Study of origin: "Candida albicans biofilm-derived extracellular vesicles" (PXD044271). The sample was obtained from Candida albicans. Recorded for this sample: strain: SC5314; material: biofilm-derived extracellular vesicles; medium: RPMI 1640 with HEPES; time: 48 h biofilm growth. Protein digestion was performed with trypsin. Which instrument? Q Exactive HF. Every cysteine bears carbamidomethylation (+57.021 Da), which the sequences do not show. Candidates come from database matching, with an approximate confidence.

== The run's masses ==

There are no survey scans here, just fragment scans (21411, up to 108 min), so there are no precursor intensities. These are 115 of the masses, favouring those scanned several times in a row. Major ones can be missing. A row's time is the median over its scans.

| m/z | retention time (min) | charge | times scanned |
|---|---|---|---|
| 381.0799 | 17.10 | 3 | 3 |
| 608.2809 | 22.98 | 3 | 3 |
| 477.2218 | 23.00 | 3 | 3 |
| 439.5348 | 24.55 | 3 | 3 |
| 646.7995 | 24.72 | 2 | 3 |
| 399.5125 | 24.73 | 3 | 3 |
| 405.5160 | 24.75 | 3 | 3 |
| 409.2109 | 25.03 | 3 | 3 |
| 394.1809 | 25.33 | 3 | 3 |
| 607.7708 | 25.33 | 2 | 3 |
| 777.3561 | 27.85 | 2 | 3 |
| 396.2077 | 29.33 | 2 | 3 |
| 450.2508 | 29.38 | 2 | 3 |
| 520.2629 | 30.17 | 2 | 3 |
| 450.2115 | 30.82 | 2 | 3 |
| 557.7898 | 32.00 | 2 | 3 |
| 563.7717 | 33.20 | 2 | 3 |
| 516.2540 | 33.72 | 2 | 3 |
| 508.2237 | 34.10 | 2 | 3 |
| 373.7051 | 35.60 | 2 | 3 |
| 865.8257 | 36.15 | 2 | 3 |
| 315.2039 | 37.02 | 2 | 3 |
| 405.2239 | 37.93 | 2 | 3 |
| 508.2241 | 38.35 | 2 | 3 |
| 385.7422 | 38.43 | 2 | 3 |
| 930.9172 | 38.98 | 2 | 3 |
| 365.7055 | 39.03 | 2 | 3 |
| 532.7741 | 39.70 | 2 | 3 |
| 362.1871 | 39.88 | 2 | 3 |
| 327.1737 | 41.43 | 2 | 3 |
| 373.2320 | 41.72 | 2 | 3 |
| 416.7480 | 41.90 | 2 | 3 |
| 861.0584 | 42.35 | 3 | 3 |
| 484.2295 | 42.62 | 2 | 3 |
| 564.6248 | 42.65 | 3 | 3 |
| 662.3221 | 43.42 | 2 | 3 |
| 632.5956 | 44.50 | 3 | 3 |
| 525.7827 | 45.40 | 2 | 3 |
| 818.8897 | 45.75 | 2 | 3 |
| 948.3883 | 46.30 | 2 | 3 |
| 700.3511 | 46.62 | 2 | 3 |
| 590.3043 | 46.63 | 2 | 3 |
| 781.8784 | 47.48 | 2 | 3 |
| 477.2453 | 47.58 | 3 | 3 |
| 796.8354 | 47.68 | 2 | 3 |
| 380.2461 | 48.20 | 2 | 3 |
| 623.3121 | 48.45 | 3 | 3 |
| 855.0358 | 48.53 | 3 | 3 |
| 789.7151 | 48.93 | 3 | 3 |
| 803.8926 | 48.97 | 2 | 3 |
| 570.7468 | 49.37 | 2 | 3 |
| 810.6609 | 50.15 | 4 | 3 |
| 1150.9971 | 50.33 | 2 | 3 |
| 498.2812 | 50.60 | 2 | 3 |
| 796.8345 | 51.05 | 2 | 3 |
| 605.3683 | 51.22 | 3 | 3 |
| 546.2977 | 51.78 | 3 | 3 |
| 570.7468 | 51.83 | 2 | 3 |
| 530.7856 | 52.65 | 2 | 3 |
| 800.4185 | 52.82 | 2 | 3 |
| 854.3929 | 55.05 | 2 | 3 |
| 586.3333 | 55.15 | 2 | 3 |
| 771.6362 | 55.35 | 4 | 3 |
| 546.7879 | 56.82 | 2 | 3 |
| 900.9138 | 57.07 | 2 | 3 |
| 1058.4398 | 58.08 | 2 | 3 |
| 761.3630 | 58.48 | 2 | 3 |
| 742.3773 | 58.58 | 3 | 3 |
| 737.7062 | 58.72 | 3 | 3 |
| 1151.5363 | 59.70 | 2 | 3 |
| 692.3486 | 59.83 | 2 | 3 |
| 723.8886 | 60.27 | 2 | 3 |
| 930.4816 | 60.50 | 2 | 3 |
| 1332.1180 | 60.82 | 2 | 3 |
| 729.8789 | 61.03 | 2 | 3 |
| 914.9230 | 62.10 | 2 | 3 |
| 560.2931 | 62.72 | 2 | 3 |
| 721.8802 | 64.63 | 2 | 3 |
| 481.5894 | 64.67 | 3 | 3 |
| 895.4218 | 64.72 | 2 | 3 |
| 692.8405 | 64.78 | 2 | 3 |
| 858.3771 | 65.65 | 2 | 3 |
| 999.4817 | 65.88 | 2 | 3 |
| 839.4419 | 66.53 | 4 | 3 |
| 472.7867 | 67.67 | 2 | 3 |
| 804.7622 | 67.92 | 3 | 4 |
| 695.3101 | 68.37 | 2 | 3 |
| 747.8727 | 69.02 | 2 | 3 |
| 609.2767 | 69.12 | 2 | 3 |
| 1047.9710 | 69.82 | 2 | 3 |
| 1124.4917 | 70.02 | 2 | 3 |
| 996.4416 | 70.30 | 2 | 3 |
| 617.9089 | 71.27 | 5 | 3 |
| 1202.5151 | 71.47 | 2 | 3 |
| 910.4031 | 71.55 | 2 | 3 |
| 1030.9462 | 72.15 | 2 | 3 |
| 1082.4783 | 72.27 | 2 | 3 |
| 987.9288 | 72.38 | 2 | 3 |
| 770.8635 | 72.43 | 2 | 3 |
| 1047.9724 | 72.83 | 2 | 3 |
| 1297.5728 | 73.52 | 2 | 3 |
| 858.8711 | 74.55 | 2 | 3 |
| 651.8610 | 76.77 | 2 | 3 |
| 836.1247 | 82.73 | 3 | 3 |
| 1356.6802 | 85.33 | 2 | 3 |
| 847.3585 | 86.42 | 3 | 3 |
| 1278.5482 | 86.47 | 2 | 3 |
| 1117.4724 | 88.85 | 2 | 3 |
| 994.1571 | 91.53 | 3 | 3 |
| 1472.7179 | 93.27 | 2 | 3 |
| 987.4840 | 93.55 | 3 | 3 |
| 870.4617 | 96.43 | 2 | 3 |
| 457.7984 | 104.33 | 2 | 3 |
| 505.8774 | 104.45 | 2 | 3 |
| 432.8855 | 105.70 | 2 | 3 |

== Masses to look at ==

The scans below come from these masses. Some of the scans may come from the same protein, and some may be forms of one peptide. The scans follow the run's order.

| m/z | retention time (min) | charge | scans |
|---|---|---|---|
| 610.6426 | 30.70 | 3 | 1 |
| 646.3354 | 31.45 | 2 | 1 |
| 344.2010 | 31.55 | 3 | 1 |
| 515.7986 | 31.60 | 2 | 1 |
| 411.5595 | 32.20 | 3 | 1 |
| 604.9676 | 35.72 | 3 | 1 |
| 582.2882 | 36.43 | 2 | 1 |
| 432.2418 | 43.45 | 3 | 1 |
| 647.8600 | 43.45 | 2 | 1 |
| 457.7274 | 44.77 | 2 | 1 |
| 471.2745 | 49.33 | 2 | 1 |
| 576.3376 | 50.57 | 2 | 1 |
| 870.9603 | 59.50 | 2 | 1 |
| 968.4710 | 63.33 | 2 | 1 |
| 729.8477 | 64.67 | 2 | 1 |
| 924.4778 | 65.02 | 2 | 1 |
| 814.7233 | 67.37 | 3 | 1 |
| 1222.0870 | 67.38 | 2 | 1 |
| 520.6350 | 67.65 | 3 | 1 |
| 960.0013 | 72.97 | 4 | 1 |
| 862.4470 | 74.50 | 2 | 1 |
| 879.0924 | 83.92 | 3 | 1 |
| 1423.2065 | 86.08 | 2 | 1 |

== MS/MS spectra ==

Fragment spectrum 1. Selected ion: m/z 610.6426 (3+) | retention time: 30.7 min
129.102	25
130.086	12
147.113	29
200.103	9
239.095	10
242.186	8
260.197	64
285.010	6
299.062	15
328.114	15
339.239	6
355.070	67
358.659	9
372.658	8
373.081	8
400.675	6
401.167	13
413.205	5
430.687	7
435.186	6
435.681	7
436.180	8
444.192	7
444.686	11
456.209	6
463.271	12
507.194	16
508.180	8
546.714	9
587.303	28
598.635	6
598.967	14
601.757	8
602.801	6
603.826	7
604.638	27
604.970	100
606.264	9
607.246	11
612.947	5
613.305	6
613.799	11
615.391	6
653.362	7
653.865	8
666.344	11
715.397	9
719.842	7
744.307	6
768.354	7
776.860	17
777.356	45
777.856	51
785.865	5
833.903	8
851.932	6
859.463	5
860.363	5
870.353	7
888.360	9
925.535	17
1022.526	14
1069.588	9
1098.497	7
Leading candidate: QGSHDVHGSPLKPDDIK, very strong, 99%
Interpreted peaks: 147.11 [y1 +K] | 260.20 [y2 +I] | 587.30 [y5 +PDD] | 715.40 [y6 +K] | 925.54 [y8 +PL] | 463.27 [y8++] | 1069.59 [y10 +GS] | 603.83 [y11++ +H] | 653.36 [y12++ +V] | 785.87 [b15++] | 129.10 [y1-H2O] | 130.09 [y1-NH3] | 242.19 [y2-H2O] | 507.19 [b5-H2O] | 508.18 [b5-NH3] | 606.26 [b6-H2O] | 607.25 [b6-NH3] | 744.31 [b7-NH3] | 372.66 [b7-NH3++] | 400.68 [b8-H2O++] | 401.17 [b8-NH3++] | 888.36 [b9-NH3] | 444.19 [b9-H2O++] | 444.69 [b9-NH3++] | 1098.50 [b11-NH3] | 613.31 [b12-H2O++] | 613.80 [b12-NH3++] | 719.84 [b14-NH3++] | 776.86 [b15-H2O++] | 777.36 [b15-NH3++] | 604.64 [parent-H2O+++] | 604.97 [parent-NH3+++] | 328.11 [int PDD] | 339.24 [int PLK] | 456.21 [int KPDD] | 666.34 [int PLKPDD] | 653.87 [y12++ 13C] | 777.86 [b15-NH3++ 13C]

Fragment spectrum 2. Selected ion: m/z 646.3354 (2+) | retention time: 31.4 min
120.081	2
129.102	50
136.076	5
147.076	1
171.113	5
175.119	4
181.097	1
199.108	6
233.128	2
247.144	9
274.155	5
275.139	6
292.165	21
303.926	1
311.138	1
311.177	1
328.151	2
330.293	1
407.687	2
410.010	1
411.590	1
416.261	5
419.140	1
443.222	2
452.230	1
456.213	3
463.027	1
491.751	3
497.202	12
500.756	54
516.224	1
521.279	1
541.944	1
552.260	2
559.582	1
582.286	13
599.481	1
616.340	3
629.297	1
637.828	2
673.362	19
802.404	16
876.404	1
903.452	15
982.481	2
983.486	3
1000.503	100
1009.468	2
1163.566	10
Leading candidate: KYPTEGAEIQR, very strong, 99%
Interpreted peaks: 175.12 [y1 +R] | 416.26 [y3 +IQ] | 616.34 [y5 +AE] | 673.36 [y6 +G] | 802.40 [y7 +E] | 903.45 [y8 +T] | 452.23 [y8++] | 1000.50 [y9 +P] | 500.76 [y9++] | 1163.57 [y10 +Y] | 582.29 [y10++] | 292.17 [b2 +KY] | 876.40 [b8] | 443.22 [y8-H2O++] | 983.49 [y9-NH3] | 491.75 [y9-H2O++] | 274.16 [b2-H2O] | 275.14 [b2-NH3] | 637.83 [parent-NH3++] | 171.11 [int PT-CO] | 181.10 [int PT-H2O] | 199.11 [int PT] | 328.15 [int PTE] | 136.08 [Imm-Y]

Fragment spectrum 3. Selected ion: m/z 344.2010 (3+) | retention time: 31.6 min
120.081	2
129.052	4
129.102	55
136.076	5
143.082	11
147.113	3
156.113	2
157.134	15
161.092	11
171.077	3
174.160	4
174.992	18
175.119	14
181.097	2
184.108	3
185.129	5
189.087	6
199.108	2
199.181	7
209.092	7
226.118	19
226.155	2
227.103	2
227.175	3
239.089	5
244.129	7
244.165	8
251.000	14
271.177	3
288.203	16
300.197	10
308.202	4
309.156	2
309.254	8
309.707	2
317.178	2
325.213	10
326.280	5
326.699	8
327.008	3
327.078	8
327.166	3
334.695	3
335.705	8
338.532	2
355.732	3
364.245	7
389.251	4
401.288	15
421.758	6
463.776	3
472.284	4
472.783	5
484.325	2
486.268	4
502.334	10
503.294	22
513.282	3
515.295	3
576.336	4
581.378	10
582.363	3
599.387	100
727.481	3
Leading candidate: STDKPTLIR, very strong, 99%
Interpreted peaks: 175.12 [y1 +R] | 288.20 [y2 +I] | 401.29 [y3 +L] | 502.33 [y4 +T] | 599.39 [y5 +P] | 300.20 [y5++] | 727.48 [y6 +K] | 364.25 [y6++] | 421.76 [y7++ +D] | 472.28 [y8++ +T] | 189.09 [b2 +ST] | 271.18 [y2-NH3] | 484.33 [y4-H2O] | 581.38 [y5-H2O] | 582.36 [y5-NH3] | 355.73 [y6-NH3++] | 171.08 [b2-H2O] | 161.09 [a2] | 181.10 [int PT-H2O] | 199.11 [int PT] | 199.18 [int LI-CO] | 226.16 [int KP] | 227.18 [int LI] | 244.13 [int DK]

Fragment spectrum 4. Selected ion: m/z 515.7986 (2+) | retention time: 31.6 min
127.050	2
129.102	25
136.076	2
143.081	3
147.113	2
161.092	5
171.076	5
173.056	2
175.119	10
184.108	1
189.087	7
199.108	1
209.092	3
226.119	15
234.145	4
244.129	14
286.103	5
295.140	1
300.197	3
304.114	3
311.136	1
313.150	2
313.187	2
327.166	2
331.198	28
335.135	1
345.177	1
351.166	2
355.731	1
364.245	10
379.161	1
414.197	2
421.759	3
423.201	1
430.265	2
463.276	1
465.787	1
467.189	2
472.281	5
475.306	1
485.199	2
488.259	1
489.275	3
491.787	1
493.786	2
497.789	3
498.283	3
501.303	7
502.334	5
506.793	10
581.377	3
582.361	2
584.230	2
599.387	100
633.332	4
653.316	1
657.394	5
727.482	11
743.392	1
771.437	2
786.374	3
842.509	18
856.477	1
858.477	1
The same neutral mass as scan 3, in a different charge state and at about the same time. The peaks in common include scan 3's y1, y4, y5, y5++, y6, y6++, y7++ and y8++.
Leading candidate: STDKPTLIR, very strong, 99%
Interpreted peaks: 175.12 [y1 +R] | 502.33 [y4 +TLI] | 599.39 [y5 +P] | 300.20 [y5++] | 727.48 [y6 +K] | 364.25 [y6++] | 842.51 [y7 +D] | 421.76 [y7++] | 472.28 [y8++ +T] | 189.09 [b2 +ST] | 304.11 [b3 +D] | 743.39 [b7] | 856.48 [b8 +I] | 581.38 [y5-H2O] | 582.36 [y5-NH3] | 355.73 [y6-NH3++] | 463.28 [y8-H2O++] | 171.08 [b2-H2O] | 286.10 [b3-H2O] | 414.20 [b4-H2O] | 161.09 [a2] | 506.79 [parent-H2O++] | 199.11 [int PT] | 244.13 [int DK] | 327.17 [int TDK-H2O] | 345.18 [int TDK]
Probable co-eluting peptide: GDSNGVAVPSK (2+, m/z 515.76): 147.11 [y1] | 173.06 [b2] | 234.15 [y2] | 331.20 [y3] | 430.27 [y4] | 501.30 [y5] | 657.39 [y7] | 771.44 [y8]

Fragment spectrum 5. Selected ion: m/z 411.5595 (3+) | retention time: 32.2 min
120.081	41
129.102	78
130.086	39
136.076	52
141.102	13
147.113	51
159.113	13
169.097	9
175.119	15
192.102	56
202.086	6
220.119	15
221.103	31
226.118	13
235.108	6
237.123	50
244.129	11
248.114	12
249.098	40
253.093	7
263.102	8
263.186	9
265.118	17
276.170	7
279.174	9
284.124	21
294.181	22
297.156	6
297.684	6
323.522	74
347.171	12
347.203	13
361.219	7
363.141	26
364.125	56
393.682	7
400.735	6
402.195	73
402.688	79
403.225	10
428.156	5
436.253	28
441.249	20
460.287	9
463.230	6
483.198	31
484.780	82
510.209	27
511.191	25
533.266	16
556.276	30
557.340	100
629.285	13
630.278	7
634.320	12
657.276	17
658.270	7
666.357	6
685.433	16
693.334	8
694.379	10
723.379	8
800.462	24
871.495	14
Leading candidate: YTPADKPLATR, very strong, 99%
Interpreted peaks: 175.12 [y1 +R] | 276.17 [y2 +T] | 347.20 [y3 +A] | 460.29 [y4 +L] | 557.34 [y5 +P] | 279.17 [y5++] | 685.43 [y6 +K] | 800.46 [y7 +D] | 400.74 [y7++] | 871.50 [y8 +A] | 436.25 [y8++] | 484.78 [y9++ +P] | 323.52 [y9+++] | 265.12 [b2 +YT] | 237.12 [a2] | 284.12 [int PAD] | 136.08 [Imm-Y]

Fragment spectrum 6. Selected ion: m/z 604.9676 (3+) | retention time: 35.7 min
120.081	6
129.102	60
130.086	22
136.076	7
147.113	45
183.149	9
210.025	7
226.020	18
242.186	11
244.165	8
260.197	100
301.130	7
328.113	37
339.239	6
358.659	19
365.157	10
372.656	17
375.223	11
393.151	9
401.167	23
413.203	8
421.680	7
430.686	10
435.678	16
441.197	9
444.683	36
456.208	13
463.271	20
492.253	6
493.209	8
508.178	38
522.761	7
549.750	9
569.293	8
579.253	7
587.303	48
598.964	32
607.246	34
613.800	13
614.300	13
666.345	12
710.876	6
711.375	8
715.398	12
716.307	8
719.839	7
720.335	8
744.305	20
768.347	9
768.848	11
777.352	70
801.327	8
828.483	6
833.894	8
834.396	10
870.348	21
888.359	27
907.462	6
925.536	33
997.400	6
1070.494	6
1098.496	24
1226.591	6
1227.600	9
Compared with scan 1, the neutral mass is about 17.03 Da lighter. The peaks in common include that scan's y1, y2, y5, y6, y8 and y8++. Moved by the same mass, divided by the ion's charge: that scan's b15++ to 777.35.
Leading candidate: (-17.03)-QGSHDVHGSPLKPDDIK, very strong, 99%
Interpreted peaks: 147.11 [y1 +K] | 260.20 [y2 +I] | 375.22 [y3 +D] | 587.30 [y5 +PD] | 715.40 [y6 +K] | 828.48 [y7 +L] | 925.54 [y8 +P] | 463.27 [y8++] | 710.88 [y13++] | 393.15 [b4] | 508.18 [b5 +D] | 607.25 [b6 +V] | 744.31 [b7 +H] | 372.66 [b7++] | 801.33 [b8 +G] | 401.17 [b8++] | 888.36 [b9 +S] | 444.68 [b9++] | 493.21 [b10++ +P] | 1098.50 [b11 +L] | 549.75 [b11++] | 1226.59 [b12 +K] | 613.80 [b12++] | 719.84 [b14++ +PD] | 777.35 [b15++ +D] | 833.89 [b16++ +I] | 129.10 [y1-H2O] | 130.09 [y1-NH3] | 242.19 [y2-H2O] | 569.29 [y5-H2O] | 870.35 [b9-H2O] | 435.68 [b9-H2O++] | 768.35 [b15-H2O++] | 365.16 [a4] | 579.25 [a6] | 716.31 [a7] | 1070.49 [a11] | 598.96 [parent-H2O+++] | 328.11 [int PDD] | 339.24 [int PLK] | 441.20 [int PDDI] | 456.21 [int KPDD] | 666.35 [int PLKPDD] | 614.30 [b12++ 13C] | 711.38 [y13++ 13C] | 720.34 [b14++ 13C] | 768.85 [b15-H2O++ 13C] | 834.40 [b16++ 13C] | 1227.60 [b12 13C]

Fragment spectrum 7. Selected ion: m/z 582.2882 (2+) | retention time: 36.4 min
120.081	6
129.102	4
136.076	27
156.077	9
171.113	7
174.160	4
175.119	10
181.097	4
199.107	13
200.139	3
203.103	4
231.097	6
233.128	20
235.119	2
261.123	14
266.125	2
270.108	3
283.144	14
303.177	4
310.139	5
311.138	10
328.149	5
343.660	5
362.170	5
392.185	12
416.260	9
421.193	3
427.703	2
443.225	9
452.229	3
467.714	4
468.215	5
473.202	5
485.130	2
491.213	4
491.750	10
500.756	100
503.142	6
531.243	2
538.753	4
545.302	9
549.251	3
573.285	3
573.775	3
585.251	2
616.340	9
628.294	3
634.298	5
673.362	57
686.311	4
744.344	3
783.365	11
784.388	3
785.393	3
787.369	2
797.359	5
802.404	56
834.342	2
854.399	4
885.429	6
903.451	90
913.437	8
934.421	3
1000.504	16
Compared with scan 2, the neutral mass is about 128.09 Da lighter. Shared peaks include that scan's y3, y5, y6, y7, y8, y8++, y9 and y9++.
Leading candidate: YPTEGAEIQR, very strong, 99%
Interpreted peaks: 175.12 [y1 +R] | 303.18 [y2 +Q] | 416.26 [y3 +I] | 545.30 [y4 +E] | 616.34 [y5 +A] | 673.36 [y6 +G] | 802.40 [y7 +E] | 903.45 [y8 +T] | 452.23 [y8++] | 1000.50 [y9 +P] | 500.76 [y9++] | 261.12 [b2 +YP] | 362.17 [b3 +T] | 491.21 [b4 +E] | 784.39 [y7-H2O] | 443.23 [y8-H2O++] | 491.75 [y9-H2O++] | 473.20 [b4-H2O] | 233.13 [a2] | 573.29 [parent-H2O++] | 573.78 [parent-NH3++] | 171.11 [int PT-CO] | 181.10 [int PT-H2O] | 199.11 [int PT] | 203.10 [int TE-CO] | 231.10 [int TE] | 310.14 [int PTE-H2O] | 328.15 [int PTE] | 585.25 [int PTEGAE] | 136.08 [Imm-Y]

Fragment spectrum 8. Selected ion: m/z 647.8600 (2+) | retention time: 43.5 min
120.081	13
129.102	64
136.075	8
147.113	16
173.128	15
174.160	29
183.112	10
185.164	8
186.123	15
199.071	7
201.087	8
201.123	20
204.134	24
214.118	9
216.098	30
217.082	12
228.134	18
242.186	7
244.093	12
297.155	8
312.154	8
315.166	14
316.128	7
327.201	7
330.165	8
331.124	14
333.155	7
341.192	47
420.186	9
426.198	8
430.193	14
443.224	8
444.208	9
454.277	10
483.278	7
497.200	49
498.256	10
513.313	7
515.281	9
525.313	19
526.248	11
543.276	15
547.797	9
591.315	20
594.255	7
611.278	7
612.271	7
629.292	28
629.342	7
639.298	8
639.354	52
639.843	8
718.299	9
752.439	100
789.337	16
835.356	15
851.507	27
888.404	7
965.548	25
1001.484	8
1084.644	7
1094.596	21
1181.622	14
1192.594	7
Leading candidate: LSENVINALHGK, very strong, 99%
Interpreted peaks: 147.11 [y1 +K] | 204.13 [y2 +G] | 341.19 [y3 +H] | 454.28 [y4 +L] | 525.31 [y5 +A] | 639.35 [y6 +N] | 752.44 [y7 +I] | 851.51 [y8 +V] | 965.55 [y9 +N] | 483.28 [y9++] | 1094.60 [y10 +E] | 547.80 [y10++] | 1181.62 [y11 +S] | 591.32 [y11++] | 201.12 [b2 +LS] | 330.17 [b3 +E] | 444.21 [b4 +N] | 543.28 [b5 +V] | 129.10 [y1-H2O] | 186.12 [y2-H2O] | 183.11 [b2-H2O] | 312.15 [b3-H2O] | 426.20 [b4-H2O] | 526.25 [b5-NH3] | 173.13 [a2] | 515.28 [a5] | 199.07 [int SE-H2O] | 214.12 [int NV] | 216.10 [int EN-CO] | 217.08 [int SE] | 228.13 [int IN] | 244.09 [int EN] | 327.20 [int NVI] | 331.12 [int SEN] | 430.19 [int SENV]

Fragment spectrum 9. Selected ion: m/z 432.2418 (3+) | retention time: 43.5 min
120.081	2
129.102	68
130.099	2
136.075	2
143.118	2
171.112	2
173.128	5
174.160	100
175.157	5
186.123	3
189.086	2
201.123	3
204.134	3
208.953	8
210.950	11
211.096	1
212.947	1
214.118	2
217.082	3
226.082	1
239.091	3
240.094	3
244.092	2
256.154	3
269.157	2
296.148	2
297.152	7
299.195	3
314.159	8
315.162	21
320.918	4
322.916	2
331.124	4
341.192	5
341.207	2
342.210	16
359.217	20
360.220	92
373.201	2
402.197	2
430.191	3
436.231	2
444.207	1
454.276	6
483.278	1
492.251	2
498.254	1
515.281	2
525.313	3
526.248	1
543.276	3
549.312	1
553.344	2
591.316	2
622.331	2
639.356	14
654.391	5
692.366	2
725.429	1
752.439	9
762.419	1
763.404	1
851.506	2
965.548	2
Same neutral mass as scan 8, in a different charge state and at about the same time. Shared peaks include that scan's y4, y5, y6, y7, y8, y9, y9++ and y11++.
Leading candidate: LSENVINALHGK, strong, 90%
Interpreted peaks: 204.13 [y2 +GK] | 341.19 [y3 +H] | 454.28 [y4 +L] | 525.31 [y5 +A] | 639.36 [y6 +N] | 752.44 [y7 +I] | 851.51 [y8 +V] | 965.55 [y9 +N] | 483.28 [y9++] | 591.32 [y11++ +SE] | 201.12 [b2 +LS] | 444.21 [b4 +EN] | 543.28 [b5 +V] | 129.10 [y1-H2O] | 186.12 [y2-H2O] | 622.33 [y6-NH3] | 526.25 [b5-NH3] | 173.13 [a2] | 515.28 [a5]

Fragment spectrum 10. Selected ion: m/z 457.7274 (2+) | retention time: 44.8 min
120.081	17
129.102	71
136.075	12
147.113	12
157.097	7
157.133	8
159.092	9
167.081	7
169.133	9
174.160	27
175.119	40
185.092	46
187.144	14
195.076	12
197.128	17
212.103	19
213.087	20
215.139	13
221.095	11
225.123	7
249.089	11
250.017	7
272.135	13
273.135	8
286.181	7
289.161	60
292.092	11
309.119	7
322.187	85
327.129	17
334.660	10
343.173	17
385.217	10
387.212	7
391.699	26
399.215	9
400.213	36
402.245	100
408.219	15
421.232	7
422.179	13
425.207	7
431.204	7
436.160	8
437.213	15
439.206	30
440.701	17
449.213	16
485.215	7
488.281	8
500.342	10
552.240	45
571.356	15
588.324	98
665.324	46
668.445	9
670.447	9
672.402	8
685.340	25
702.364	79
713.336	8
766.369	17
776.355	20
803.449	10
Leading candidate: DPNWINR, very strong, 99%
Interpreted peaks: 175.12 [y1 +R] | 289.16 [y2 +N] | 402.25 [y3 +I] | 588.32 [y4 +W] | 702.36 [y5 +N] | 400.21 [y6++ +P] | 213.09 [b2 +DP] | 327.13 [b3 +N] | 272.14 [y2-NH3] | 385.22 [y3-NH3] | 685.34 [y5-NH3] | 343.17 [y5-NH3++] | 391.70 [y6-NH3++] | 195.08 [b2-H2O] | 309.12 [b3-H2O] | 185.09 [a2] | 449.21 [parent-NH3++] | 212.10 [int PN] | 159.09 [Imm-W]

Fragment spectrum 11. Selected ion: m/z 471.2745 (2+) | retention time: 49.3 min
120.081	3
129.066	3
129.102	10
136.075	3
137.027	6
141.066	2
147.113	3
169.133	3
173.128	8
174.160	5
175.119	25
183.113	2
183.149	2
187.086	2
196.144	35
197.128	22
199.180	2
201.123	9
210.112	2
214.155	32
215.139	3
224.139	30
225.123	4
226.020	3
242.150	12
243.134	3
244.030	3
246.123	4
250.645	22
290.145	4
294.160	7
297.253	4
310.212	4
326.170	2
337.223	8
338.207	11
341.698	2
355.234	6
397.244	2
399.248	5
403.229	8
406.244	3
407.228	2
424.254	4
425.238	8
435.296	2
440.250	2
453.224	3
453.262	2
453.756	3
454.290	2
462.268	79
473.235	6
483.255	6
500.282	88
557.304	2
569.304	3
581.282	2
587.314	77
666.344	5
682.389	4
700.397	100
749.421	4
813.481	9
Leading candidate: QLLSPLDR, very strong, 99%
Interpreted peaks: 175.12 [y1 +R] | 290.15 [y2 +D] | 403.23 [y3 +L] | 500.28 [y4 +P] | 250.65 [y4++] | 587.31 [y5 +S] | 294.16 [y5++] | 700.40 [y6 +L] | 813.48 [y7 +L] | 242.15 [b2 +QL] | 355.23 [b3 +L] | 483.26 [y4-NH3] | 569.30 [y5-H2O] | 682.39 [y6-H2O] | 341.70 [y6-H2O++] | 224.14 [b2-H2O] | 225.12 [b2-NH3] | 337.22 [b3-H2O] | 338.21 [b3-NH3] | 424.25 [b4-H2O] | 425.24 [b4-NH3] | 749.42 [b7-H2O] | 214.16 [a2] | 462.27 [parent-H2O++] | 173.13 [int LS-CO] | 183.11 [int LS-H2O] | 201.12 [int LS] | 326.17 [int PLD]

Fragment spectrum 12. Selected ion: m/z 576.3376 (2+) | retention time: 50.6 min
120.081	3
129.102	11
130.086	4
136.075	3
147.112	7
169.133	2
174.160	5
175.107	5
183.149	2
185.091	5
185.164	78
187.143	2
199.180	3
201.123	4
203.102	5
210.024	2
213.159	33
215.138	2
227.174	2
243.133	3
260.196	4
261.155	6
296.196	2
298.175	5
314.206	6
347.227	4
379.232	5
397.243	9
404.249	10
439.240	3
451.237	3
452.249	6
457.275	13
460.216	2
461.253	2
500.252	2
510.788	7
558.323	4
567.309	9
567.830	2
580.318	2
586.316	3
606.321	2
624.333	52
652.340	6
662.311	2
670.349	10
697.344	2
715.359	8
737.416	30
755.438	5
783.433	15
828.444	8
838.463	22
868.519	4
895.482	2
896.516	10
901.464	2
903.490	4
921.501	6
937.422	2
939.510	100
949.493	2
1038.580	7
Leading candidate: LVTTIGYGSLK, very strong, 99%
Interpreted peaks: 147.11 [y1 +K] | 260.20 [y2 +L] | 347.23 [y3 +S] | 404.25 [y4 +G] | 567.31 [y5 +Y] | 624.33 [y6 +G] | 737.42 [y7 +I] | 838.46 [y8 +T] | 939.51 [y9 +T] | 1038.58 [y10 +V] | 213.16 [b2 +LV] | 314.21 [b3 +T] | 129.10 [y1-H2O] | 130.09 [y1-NH3] | 606.32 [y6-H2O] | 921.50 [y9-H2O] | 461.25 [y9-H2O++] | 510.79 [y10-H2O++] | 296.20 [b3-H2O] | 397.24 [b4-H2O] | 185.16 [a2] | 175.11 [int TT-CO] | 185.09 [int TT-H2O] | 187.14 [int TI-CO] | 201.12 [int VT] | 203.10 [int TT] | 215.14 [int TI] | 136.08 [Imm-Y]
Probable co-eluting peptide: RIPESSLLLEEPVNK (3+, m/z 575.32): 261.16 [y2] | 457.28 [y4] | 586.32 [y5] | 670.35 [b6] | 715.36 [y6] | 783.43 [b7] | 828.44 [y7] | 896.52 [b8]

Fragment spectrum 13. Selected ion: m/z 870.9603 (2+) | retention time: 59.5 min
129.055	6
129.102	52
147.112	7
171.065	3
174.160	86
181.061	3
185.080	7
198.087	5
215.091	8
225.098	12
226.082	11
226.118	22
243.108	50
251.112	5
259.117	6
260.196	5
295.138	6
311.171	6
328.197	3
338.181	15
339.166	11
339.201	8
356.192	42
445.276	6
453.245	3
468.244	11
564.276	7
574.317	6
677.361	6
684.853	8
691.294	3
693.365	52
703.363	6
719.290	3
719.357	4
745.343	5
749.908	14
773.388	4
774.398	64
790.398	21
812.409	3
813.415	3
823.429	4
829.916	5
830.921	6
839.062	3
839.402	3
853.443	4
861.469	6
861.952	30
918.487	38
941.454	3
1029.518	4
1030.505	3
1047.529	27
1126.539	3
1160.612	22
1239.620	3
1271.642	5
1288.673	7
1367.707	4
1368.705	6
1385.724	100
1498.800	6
Leading candidate: QNLPQLEGSSIENALK, very strong, 99%
Interpreted peaks: 147.11 [y1 +K] | 260.20 [y2 +L] | 445.28 [y4 +NA] | 574.32 [y5 +E] | 861.47 [y8 +SSI] | 918.49 [y9 +G] | 1047.53 [y10 +E] | 1160.61 [y11 +L] | 1288.67 [y12 +Q] | 1385.72 [y13 +P] | 693.37 [y13++] | 1498.80 [y14 +L] | 749.91 [y14++] | 243.11 [b2 +QN] | 356.19 [b3 +L] | 453.25 [b4 +P] | 823.43 [b7 +QLE] | 129.10 [y1-H2O] | 1029.52 [y10-H2O] | 1030.51 [y10-NH3] | 1271.64 [y12-NH3] | 1367.71 [y13-H2O] | 1368.71 [y13-NH3] | 684.85 [y13-NH3++] | 225.10 [b2-H2O] | 226.08 [b2-NH3] | 338.18 [b3-H2O] | 339.17 [b3-NH3] | 564.28 [b5-NH3] | 677.36 [b6-NH3] | 328.20 [a3] | 861.95 [parent-H2O++] | 226.12 [int PQ] | 339.20 [int LPQ] | 468.24 [int PQLE]

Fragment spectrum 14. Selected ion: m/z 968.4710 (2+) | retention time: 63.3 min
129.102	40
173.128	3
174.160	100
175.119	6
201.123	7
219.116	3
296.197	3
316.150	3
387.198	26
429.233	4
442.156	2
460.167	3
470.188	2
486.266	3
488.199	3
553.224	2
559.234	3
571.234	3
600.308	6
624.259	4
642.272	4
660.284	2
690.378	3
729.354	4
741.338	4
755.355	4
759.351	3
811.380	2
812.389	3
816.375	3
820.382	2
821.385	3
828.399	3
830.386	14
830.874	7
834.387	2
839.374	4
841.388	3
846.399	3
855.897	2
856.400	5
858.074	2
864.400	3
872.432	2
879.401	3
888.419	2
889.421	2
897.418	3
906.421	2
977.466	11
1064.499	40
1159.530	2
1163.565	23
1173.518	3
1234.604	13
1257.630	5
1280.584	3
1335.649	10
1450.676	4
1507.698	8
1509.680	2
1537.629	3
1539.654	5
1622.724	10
Leading candidate: ISIDGDTAVSFTENVPDR, very strong, 99%
Interpreted peaks: 175.12 [y1 +R] | 387.20 [y3 +PD] | 600.31 [y5 +NV] | 729.35 [y6 +E] | 977.47 [y8 +FT] | 1064.50 [y9 +S] | 1163.57 [y10 +V] | 1234.60 [y11 +A] | 1335.65 [y12 +T] | 1507.70 [y14 +GD] | 1622.72 [y15 +D] | 201.12 [b2 +IS] | 429.23 [b4 +ID] | 872.43 [b9] | 1450.68 [b14] | 812.39 [y7-H2O] | 296.20 [b3-H2O] | 755.36 [b8-H2O] | 173.13 [a2] | 316.15 [int SID]

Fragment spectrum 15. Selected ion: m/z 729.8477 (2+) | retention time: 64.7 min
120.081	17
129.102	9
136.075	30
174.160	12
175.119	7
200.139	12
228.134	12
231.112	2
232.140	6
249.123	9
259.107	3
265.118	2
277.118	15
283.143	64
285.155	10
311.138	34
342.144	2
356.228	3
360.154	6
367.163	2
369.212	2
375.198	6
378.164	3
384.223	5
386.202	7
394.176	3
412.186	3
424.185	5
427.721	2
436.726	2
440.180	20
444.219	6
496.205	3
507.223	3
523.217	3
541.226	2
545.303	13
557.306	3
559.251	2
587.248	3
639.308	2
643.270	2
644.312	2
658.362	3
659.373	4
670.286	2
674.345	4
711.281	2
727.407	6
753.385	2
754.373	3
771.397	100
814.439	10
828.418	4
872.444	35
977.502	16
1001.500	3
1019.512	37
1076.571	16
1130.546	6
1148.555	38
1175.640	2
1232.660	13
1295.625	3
Leading candidate: YFEFTPEGIAER, very strong, 99%
Interpreted peaks: 175.12 [y1 +R] | 375.20 [y3 +AE] | 545.30 [y5 +GI] | 674.35 [y6 +E] | 771.40 [y7 +P] | 386.20 [y7++] | 872.44 [y8 +T] | 436.73 [y8++] | 1019.51 [y9 +F] | 1148.56 [y10 +E] | 1295.63 [y11 +F] | 311.14 [b2 +YF] | 440.18 [b3 +E] | 587.25 [b4 +F] | 753.39 [y7-H2O] | 754.37 [y7-NH3] | 427.72 [y8-H2O++] | 1001.50 [y9-H2O] | 1130.55 [y10-H2O] | 639.31 [y11-H2O++] | 670.29 [b5-H2O] | 283.14 [a2] | 412.19 [a3] | 559.25 [a4] | 231.11 [int FT-H2O] | 249.12 [int FT] | 259.11 [int FE-H2O] | 277.12 [int FE] | 360.15 [int EFT-H2O] | 378.16 [int EFT] | 424.19 [int FEF] | 120.08 [Imm-F] | 136.08 [Imm-Y]
Probable co-eluting peptide: NIGVVYSGLLPDGR (2+, m/z 730.40): 228.13 [b2] | 232.14 [y2] | 285.16 [b3] | 384.22 [b4] | 444.22 [y4] | 557.31 [y5] | 727.41 [y7] | 814.44 [y8] | 977.50 [y9] | 1076.57 [y10] | 1175.64 [y11] | 1232.66 [y12]

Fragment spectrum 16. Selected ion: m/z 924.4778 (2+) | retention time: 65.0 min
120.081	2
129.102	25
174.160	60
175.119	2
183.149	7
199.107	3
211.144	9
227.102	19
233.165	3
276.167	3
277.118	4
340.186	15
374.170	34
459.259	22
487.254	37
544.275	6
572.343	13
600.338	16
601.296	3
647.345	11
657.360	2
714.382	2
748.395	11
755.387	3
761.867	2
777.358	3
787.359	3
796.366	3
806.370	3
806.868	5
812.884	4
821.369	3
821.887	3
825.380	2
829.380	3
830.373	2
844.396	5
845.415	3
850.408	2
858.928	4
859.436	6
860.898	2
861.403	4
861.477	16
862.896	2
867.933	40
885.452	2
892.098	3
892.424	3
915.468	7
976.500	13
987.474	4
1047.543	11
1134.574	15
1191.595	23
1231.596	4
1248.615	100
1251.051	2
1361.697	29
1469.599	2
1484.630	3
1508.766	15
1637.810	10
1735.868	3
Leading candidate: IPEFIGGSADLTGSNLTR, very strong, 99%
Interpreted peaks: 175.12 [y1 +R] | 276.17 [y2 +T] | 647.35 [y6] | 748.40 [y7 +T] | 861.48 [y8 +L] | 976.50 [y9 +D] | 1047.54 [y10 +A] | 1134.57 [y11 +S] | 1191.60 [y12 +G] | 1248.62 [y13 +G] | 1361.70 [y14 +I] | 1508.77 [y15 +F] | 1637.81 [y16 +E] | 867.93 [y17++ +P] | 211.14 [b2 +IP] | 340.19 [b3 +E] | 487.25 [b4 +F] | 600.34 [b5 +I] | 657.36 [b6 +G] | 714.38 [b7 +G] | 987.47 [b10 +SAD] | 1231.60 [y13-NH3] | 858.93 [y17-H2O++] | 183.15 [a2] | 459.26 [a4] | 572.34 [a5] | 915.47 [parent-H2O++] | 199.11 [int PE-CO] | 227.10 [int PE] | 277.12 [int EF] | 374.17 [int PEF] | 544.28 [int PEFIG] | 601.30 [int PEFIGG] | 120.08 [Imm-F] | 859.44 [y17-H2O++ 13C]

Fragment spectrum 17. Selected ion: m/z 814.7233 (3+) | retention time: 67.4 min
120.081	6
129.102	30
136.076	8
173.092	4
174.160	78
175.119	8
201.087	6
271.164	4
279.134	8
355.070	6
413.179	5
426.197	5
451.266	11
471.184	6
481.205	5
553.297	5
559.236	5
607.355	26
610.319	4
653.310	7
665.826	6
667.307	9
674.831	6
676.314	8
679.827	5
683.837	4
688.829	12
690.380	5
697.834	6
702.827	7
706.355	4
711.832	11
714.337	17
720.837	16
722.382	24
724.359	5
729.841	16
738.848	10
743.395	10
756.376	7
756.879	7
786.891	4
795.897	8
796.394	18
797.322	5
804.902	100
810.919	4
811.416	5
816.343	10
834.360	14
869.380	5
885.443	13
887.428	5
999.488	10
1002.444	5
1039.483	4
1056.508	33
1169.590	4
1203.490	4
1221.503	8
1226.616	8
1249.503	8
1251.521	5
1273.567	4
Leading candidate: AEGSVDFQPPSTGLGNYDGVYIR, very strong, 99%
Interpreted peaks: 175.12 [y1 +R] | 451.27 [y3 +YI] | 607.36 [y5 +GV] | 722.38 [y6 +D] | 885.44 [y7 +Y] | 999.49 [y8 +N] | 1056.51 [y9 +G] | 1169.59 [y10 +L] | 1226.62 [y11 +G] | 756.38 [y14++ +PST] | 804.90 [y15++ +P] | 201.09 [b2 +AE] | 559.24 [b6] | 834.36 [b8 +FQ] | 1273.57 [b13] | 1039.48 [y9-NH3] | 795.90 [y15-H2O++] | 796.39 [y15-NH3++] | 426.20 [b5-H2O] | 816.34 [b8-H2O] | 173.09 [a2] | 553.30 [int PPSTGL] | 120.08 [Imm-F] | 136.08 [Imm-Y] | 756.88 [y14++ 13C]

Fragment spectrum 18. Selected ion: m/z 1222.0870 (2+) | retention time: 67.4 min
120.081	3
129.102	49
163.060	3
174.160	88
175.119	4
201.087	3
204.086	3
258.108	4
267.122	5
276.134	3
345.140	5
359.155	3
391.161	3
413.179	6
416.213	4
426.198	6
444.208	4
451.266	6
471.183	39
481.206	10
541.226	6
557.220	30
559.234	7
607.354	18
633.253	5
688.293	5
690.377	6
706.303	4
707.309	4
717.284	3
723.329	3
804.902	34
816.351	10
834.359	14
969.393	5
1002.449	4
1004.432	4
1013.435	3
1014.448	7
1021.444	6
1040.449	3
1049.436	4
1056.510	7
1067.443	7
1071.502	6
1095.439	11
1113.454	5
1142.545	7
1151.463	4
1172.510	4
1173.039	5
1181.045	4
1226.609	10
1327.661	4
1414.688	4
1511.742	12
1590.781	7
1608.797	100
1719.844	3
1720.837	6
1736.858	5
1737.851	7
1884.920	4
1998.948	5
Leading candidate: AEGSVDFQPPSTGLGNYDGVYIR with an M+1 precursor, very strong, 99%
Interpreted peaks: 175.12 [y1 +R] | 451.27 [y3 +YI] | 607.35 [y5 +GV] | 1056.51 [y9] | 1226.61 [y11 +GL] | 1327.66 [y12 +T] | 1414.69 [y13 +S] | 1511.74 [y14 +P] | 1608.80 [y15 +P] | 804.90 [y15++] | 1736.86 [y16 +Q] | 1998.95 [y18 +DF] | 201.09 [b2 +AE] | 258.11 [b3 +G] | 345.14 [b4 +S] | 444.21 [b5 +V] | 559.23 [b6 +D] | 706.30 [b7 +F] | 834.36 [b8 +Q] | 1590.78 [y15-H2O] | 1719.84 [y16-NH3] | 426.20 [b5-H2O] | 541.23 [b6-H2O] | 688.29 [b7-H2O] | 816.35 [b8-H2O] | 416.21 [a5] | 276.13 [int FQ] | 359.16 [int GSVD] | 391.16 [int DFQ] | 120.08 [Imm-F] | 707.31 [b7 13C] | 1720.84 [y16-NH3 13C] | 1737.85 [y16 13C]

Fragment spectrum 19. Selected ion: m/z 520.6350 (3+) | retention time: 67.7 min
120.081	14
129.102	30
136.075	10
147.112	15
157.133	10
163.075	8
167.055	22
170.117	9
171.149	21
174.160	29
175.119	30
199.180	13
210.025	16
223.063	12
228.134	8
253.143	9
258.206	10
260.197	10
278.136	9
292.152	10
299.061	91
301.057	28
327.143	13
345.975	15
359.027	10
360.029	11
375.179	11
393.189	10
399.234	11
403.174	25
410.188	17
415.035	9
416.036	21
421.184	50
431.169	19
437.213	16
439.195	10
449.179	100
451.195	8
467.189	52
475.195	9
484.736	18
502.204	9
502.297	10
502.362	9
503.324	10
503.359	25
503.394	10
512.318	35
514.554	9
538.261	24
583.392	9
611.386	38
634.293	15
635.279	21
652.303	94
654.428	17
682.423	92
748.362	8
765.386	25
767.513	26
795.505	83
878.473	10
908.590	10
Leading candidate: RIEIVALINTFDR, very strong, 99%
Interpreted peaks: 175.12 [y1 +R] | 437.21 [y3 +FD] | 538.26 [y4 +T] | 652.30 [y5 +N] | 765.39 [y6 +I] | 878.47 [y7 +L] | 399.23 [b3 +RIE] | 512.32 [b4 +I] | 611.39 [b5 +V] | 682.42 [b6 +A] | 795.51 [b7 +L] | 908.59 [b8 +I] | 634.29 [y5-H2O] | 635.28 [y5-NH3] | 748.36 [y6-NH3] | 583.39 [a5] | 654.43 [a6] | 767.51 [a7] | 120.08 [Imm-F]

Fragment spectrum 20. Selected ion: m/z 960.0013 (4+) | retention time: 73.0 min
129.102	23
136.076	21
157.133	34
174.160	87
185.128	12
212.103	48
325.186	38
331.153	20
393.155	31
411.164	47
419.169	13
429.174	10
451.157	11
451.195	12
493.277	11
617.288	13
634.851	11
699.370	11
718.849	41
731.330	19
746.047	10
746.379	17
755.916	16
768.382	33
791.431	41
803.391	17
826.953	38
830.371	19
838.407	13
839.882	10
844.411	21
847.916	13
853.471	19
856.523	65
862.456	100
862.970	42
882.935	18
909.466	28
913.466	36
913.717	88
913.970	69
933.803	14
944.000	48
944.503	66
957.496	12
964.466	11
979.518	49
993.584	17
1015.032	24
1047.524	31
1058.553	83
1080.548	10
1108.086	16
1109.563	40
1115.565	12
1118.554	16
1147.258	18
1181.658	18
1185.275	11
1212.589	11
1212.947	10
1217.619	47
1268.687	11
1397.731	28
Leading candidate: AIPNLSVWRPADGNEVSAAYAAAIESTSHPSVIALTR with an M+2 precursor, very strong, 98%
Interpreted peaks: 856.52 [y8] | 993.58 [y9 +H] | 1181.66 [y11 +TS] | 1268.69 [y12 +S] | 634.85 [y12++] | 1397.73 [y13 +E] | 699.37 [y13++] | 755.92 [y14++ +I] | 791.43 [y15++ +A] | 826.95 [y16++ +A] | 862.46 [y17++ +A] | 944.00 [y18++ +Y] | 979.52 [y19++ +A] | 1015.03 [y20++ +A] | 1058.55 [y21++ +S] | 1108.09 [y22++ +V] | 1047.52 [y30+++] | 1080.55 [y31+++ +V] | 1109.56 [y32+++ +S] | 1147.26 [y33+++ +L] | 1185.28 [y34+++ +N] | 1217.62 [y35+++ +P] | 913.47 [y35++++] | 185.13 [b2 +AI] | 746.38 [b14++] | 853.47 [y17-H2O++] | 1118.55 [b22-H2O++] | 157.13 [a2] | 212.10 [int PN] | 325.19 [int IPN] | 136.08 [Imm-Y] | 913.72 [y35++++ 13C] | 913.97 [y35++++ 13C2] | 944.50 [y18++ 13C]

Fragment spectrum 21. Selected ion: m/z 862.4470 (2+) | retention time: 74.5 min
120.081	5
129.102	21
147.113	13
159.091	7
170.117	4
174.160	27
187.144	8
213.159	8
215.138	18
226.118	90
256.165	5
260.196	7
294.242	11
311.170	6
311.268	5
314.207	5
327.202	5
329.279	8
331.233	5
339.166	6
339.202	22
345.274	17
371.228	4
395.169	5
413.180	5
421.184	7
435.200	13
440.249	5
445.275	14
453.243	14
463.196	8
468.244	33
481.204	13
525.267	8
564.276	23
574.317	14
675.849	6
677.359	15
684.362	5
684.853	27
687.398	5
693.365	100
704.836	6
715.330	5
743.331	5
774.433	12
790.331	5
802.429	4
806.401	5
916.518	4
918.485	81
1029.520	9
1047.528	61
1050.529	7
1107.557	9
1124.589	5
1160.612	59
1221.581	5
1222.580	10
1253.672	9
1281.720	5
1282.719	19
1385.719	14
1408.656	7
Compared with scan 13, the neutral mass is about 17.03 Da lighter. Recurring here: scan 13's y2, y4, y5, y9, y10, y11, y13 and y13++. Shifted by that mass: scan 13's b3 to 339.17, b7 to 806.40.
Leading candidate: (-17.03)-QNLPQLEGSSIENALK, very strong, 99%
Interpreted peaks: 147.11 [y1 +K] | 260.20 [y2 +L] | 331.23 [y3 +A] | 445.28 [y4 +N] | 574.32 [y5 +E] | 687.40 [y6 +I] | 774.43 [y7 +S] | 918.49 [y9 +GS] | 1047.53 [y10 +E] | 1160.61 [y11 +L] | 1385.72 [y13 +PQ] | 693.37 [y13++] | 339.17 [b3 +(-17.03)-QNL] | 564.28 [b5 +PQ] | 677.36 [b6 +L] | 806.40 [b7 +E] | 129.10 [y1-H2O] | 314.21 [y3-NH3] | 1029.52 [y10-H2O] | 684.36 [y13-H2O++] | 684.85 [y13-NH3++] | 311.17 [a3] | 226.12 [int PQ] | 339.20 [int LPQ] | 453.24 [int NLPQ] | 468.24 [int PQLE] | 525.27 [int PQLEG]

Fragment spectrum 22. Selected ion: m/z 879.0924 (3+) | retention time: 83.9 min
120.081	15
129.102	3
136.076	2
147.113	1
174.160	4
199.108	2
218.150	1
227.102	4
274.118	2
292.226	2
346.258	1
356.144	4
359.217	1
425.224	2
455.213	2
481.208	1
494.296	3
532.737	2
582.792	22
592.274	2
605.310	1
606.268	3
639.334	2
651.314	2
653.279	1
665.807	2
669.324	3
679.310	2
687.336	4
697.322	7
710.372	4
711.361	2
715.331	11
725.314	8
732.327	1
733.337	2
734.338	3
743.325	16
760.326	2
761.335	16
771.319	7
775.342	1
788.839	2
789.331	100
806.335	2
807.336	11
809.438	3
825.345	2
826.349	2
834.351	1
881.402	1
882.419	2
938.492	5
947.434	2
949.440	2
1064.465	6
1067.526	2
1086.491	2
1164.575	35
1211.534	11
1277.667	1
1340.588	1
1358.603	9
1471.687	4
Leading candidate: SWGFKEDVDFFIPEEVSEYLAK, very strong, 99%
Interpreted peaks: 147.11 [y1 +K] | 218.15 [y2 +A] | 494.30 [y4 +YL] | 710.37 [y6 +SE] | 809.44 [y7 +V] | 1067.53 [y9 +EE] | 1164.58 [y10 +P] | 582.79 [y10++] | 1277.67 [y11 +I] | 639.33 [y11++] | 274.12 [b2 +SW] | 949.44 [b8] | 1064.47 [b9 +D] | 532.74 [b9++] | 1211.53 [b10 +F] | 606.27 [b10++] | 1358.60 [b11 +F] | 1471.69 [b12 +I] | 129.10 [y1-H2O] | 1340.59 [b11-H2O] | 356.14 [int PEE] | 455.21 [int PEEV] | 120.08 [Imm-F] | 136.08 [Imm-Y]

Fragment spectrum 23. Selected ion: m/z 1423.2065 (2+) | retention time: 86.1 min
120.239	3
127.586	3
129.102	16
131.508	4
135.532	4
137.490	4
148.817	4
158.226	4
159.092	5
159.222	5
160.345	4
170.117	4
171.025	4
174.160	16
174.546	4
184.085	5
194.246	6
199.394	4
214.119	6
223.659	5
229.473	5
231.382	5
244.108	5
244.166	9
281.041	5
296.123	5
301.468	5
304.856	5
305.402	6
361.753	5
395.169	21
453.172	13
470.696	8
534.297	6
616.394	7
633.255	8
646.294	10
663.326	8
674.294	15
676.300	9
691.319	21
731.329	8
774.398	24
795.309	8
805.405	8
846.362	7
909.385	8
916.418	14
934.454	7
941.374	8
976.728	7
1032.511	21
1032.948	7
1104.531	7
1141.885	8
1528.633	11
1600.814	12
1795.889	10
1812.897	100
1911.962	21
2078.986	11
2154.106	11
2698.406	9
Leading candidate: AYGWNVLEVPDANTNIEAIAAAVDEAK with an M+1 precursor, weak, 60%
Interpreted peaks: 774.40 [y8] | 1600.81 [y16] | 1812.90 [y18 +PD] | 1911.96 [y19 +V] | 2154.11 [y21 +LE] | 691.32 [b6] | 1032.51 [b9 +LEV] | 129.10 [y1-H2O] | 674.29 [b6-NH3] | 916.42 [b8-NH3] | 663.33 [a6] | 214.12 [int NV] | 244.11 [int GW] | 159.09 [Imm-W]

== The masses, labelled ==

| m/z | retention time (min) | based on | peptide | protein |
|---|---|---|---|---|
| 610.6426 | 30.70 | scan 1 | QGSHDVHGSPLKPDDIK | TKT1 |
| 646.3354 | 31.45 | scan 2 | KYPTEGAEIQR | TKT1 |
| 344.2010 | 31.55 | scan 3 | STDKPTLIR | TKT1 |
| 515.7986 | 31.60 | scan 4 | STDKPTLIR | TKT1 |
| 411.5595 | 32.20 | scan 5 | YTPADKPLATR | TKT1 |
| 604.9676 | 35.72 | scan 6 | (-17.03)-QGSHDVHGSPLKPDDIK | TKT1 |
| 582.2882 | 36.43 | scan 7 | YPTEGAEIQR | TKT1 |
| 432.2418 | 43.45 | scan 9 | LSENVINALHGK | TKT1 |
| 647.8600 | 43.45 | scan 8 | LSENVINALHGK | TKT1 |
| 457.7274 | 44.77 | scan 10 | DPNWINR | TKT1 |
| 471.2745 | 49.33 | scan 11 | QLLSPLDR | TKT1 |
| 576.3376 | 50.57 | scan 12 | LVTTIGYGSLK | TKT1 |
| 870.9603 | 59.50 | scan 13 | QNLPQLEGSSIENALK | TKT1 |
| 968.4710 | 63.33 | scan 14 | ISIDGDTAVSFTENVPDR | TKT1 |
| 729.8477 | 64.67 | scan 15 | YFEFTPEGIAER | TKT1 |
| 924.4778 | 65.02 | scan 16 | IPEFIGGSADLTGSNLTR | TKT1 |
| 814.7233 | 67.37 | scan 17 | AEGSVDFQPPSTGLGNYDGVYIR | TKT1 |
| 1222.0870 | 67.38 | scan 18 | AEGSVDFQPPSTGLGNYDGVYIR with an M+1 precursor | TKT1 |
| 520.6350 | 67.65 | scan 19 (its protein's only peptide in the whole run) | RIEIVALINTFDR | ERO1 (rests on one peptide) |
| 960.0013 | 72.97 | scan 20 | AIPNLSVWRPADGNEVSAAYAAAIESTSHPSVIALTR with an M+2 precursor | TKT1 |
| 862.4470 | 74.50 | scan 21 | (-17.03)-QNLPQLEGSSIENALK | TKT1 |
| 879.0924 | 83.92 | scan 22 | SWGFKEDVDFFIPEEVSEYLAK | TKT1 |
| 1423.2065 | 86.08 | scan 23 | AYGWNVLEVPDANTNIEAIAAAVDEAK with an M+1 precursor (uncertain) | TKT1, if the peptide is right |

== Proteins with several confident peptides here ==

- Scans 1, 2, 3, 4, 5, 6, 7, 8, 9, 10, 11, 12, 13, 14, 15, 16, 17, 18, 20, 21 and 22: 16 peptides of Transketolase 1 (TKT1, O94039). These scans cover residues 51-57, 187-204, 235-271, 276-297, 319-329, 346-356, 358-410, 489-541, 645-656 and 668-675 of its 677 residues. Scan 23 may belong here too.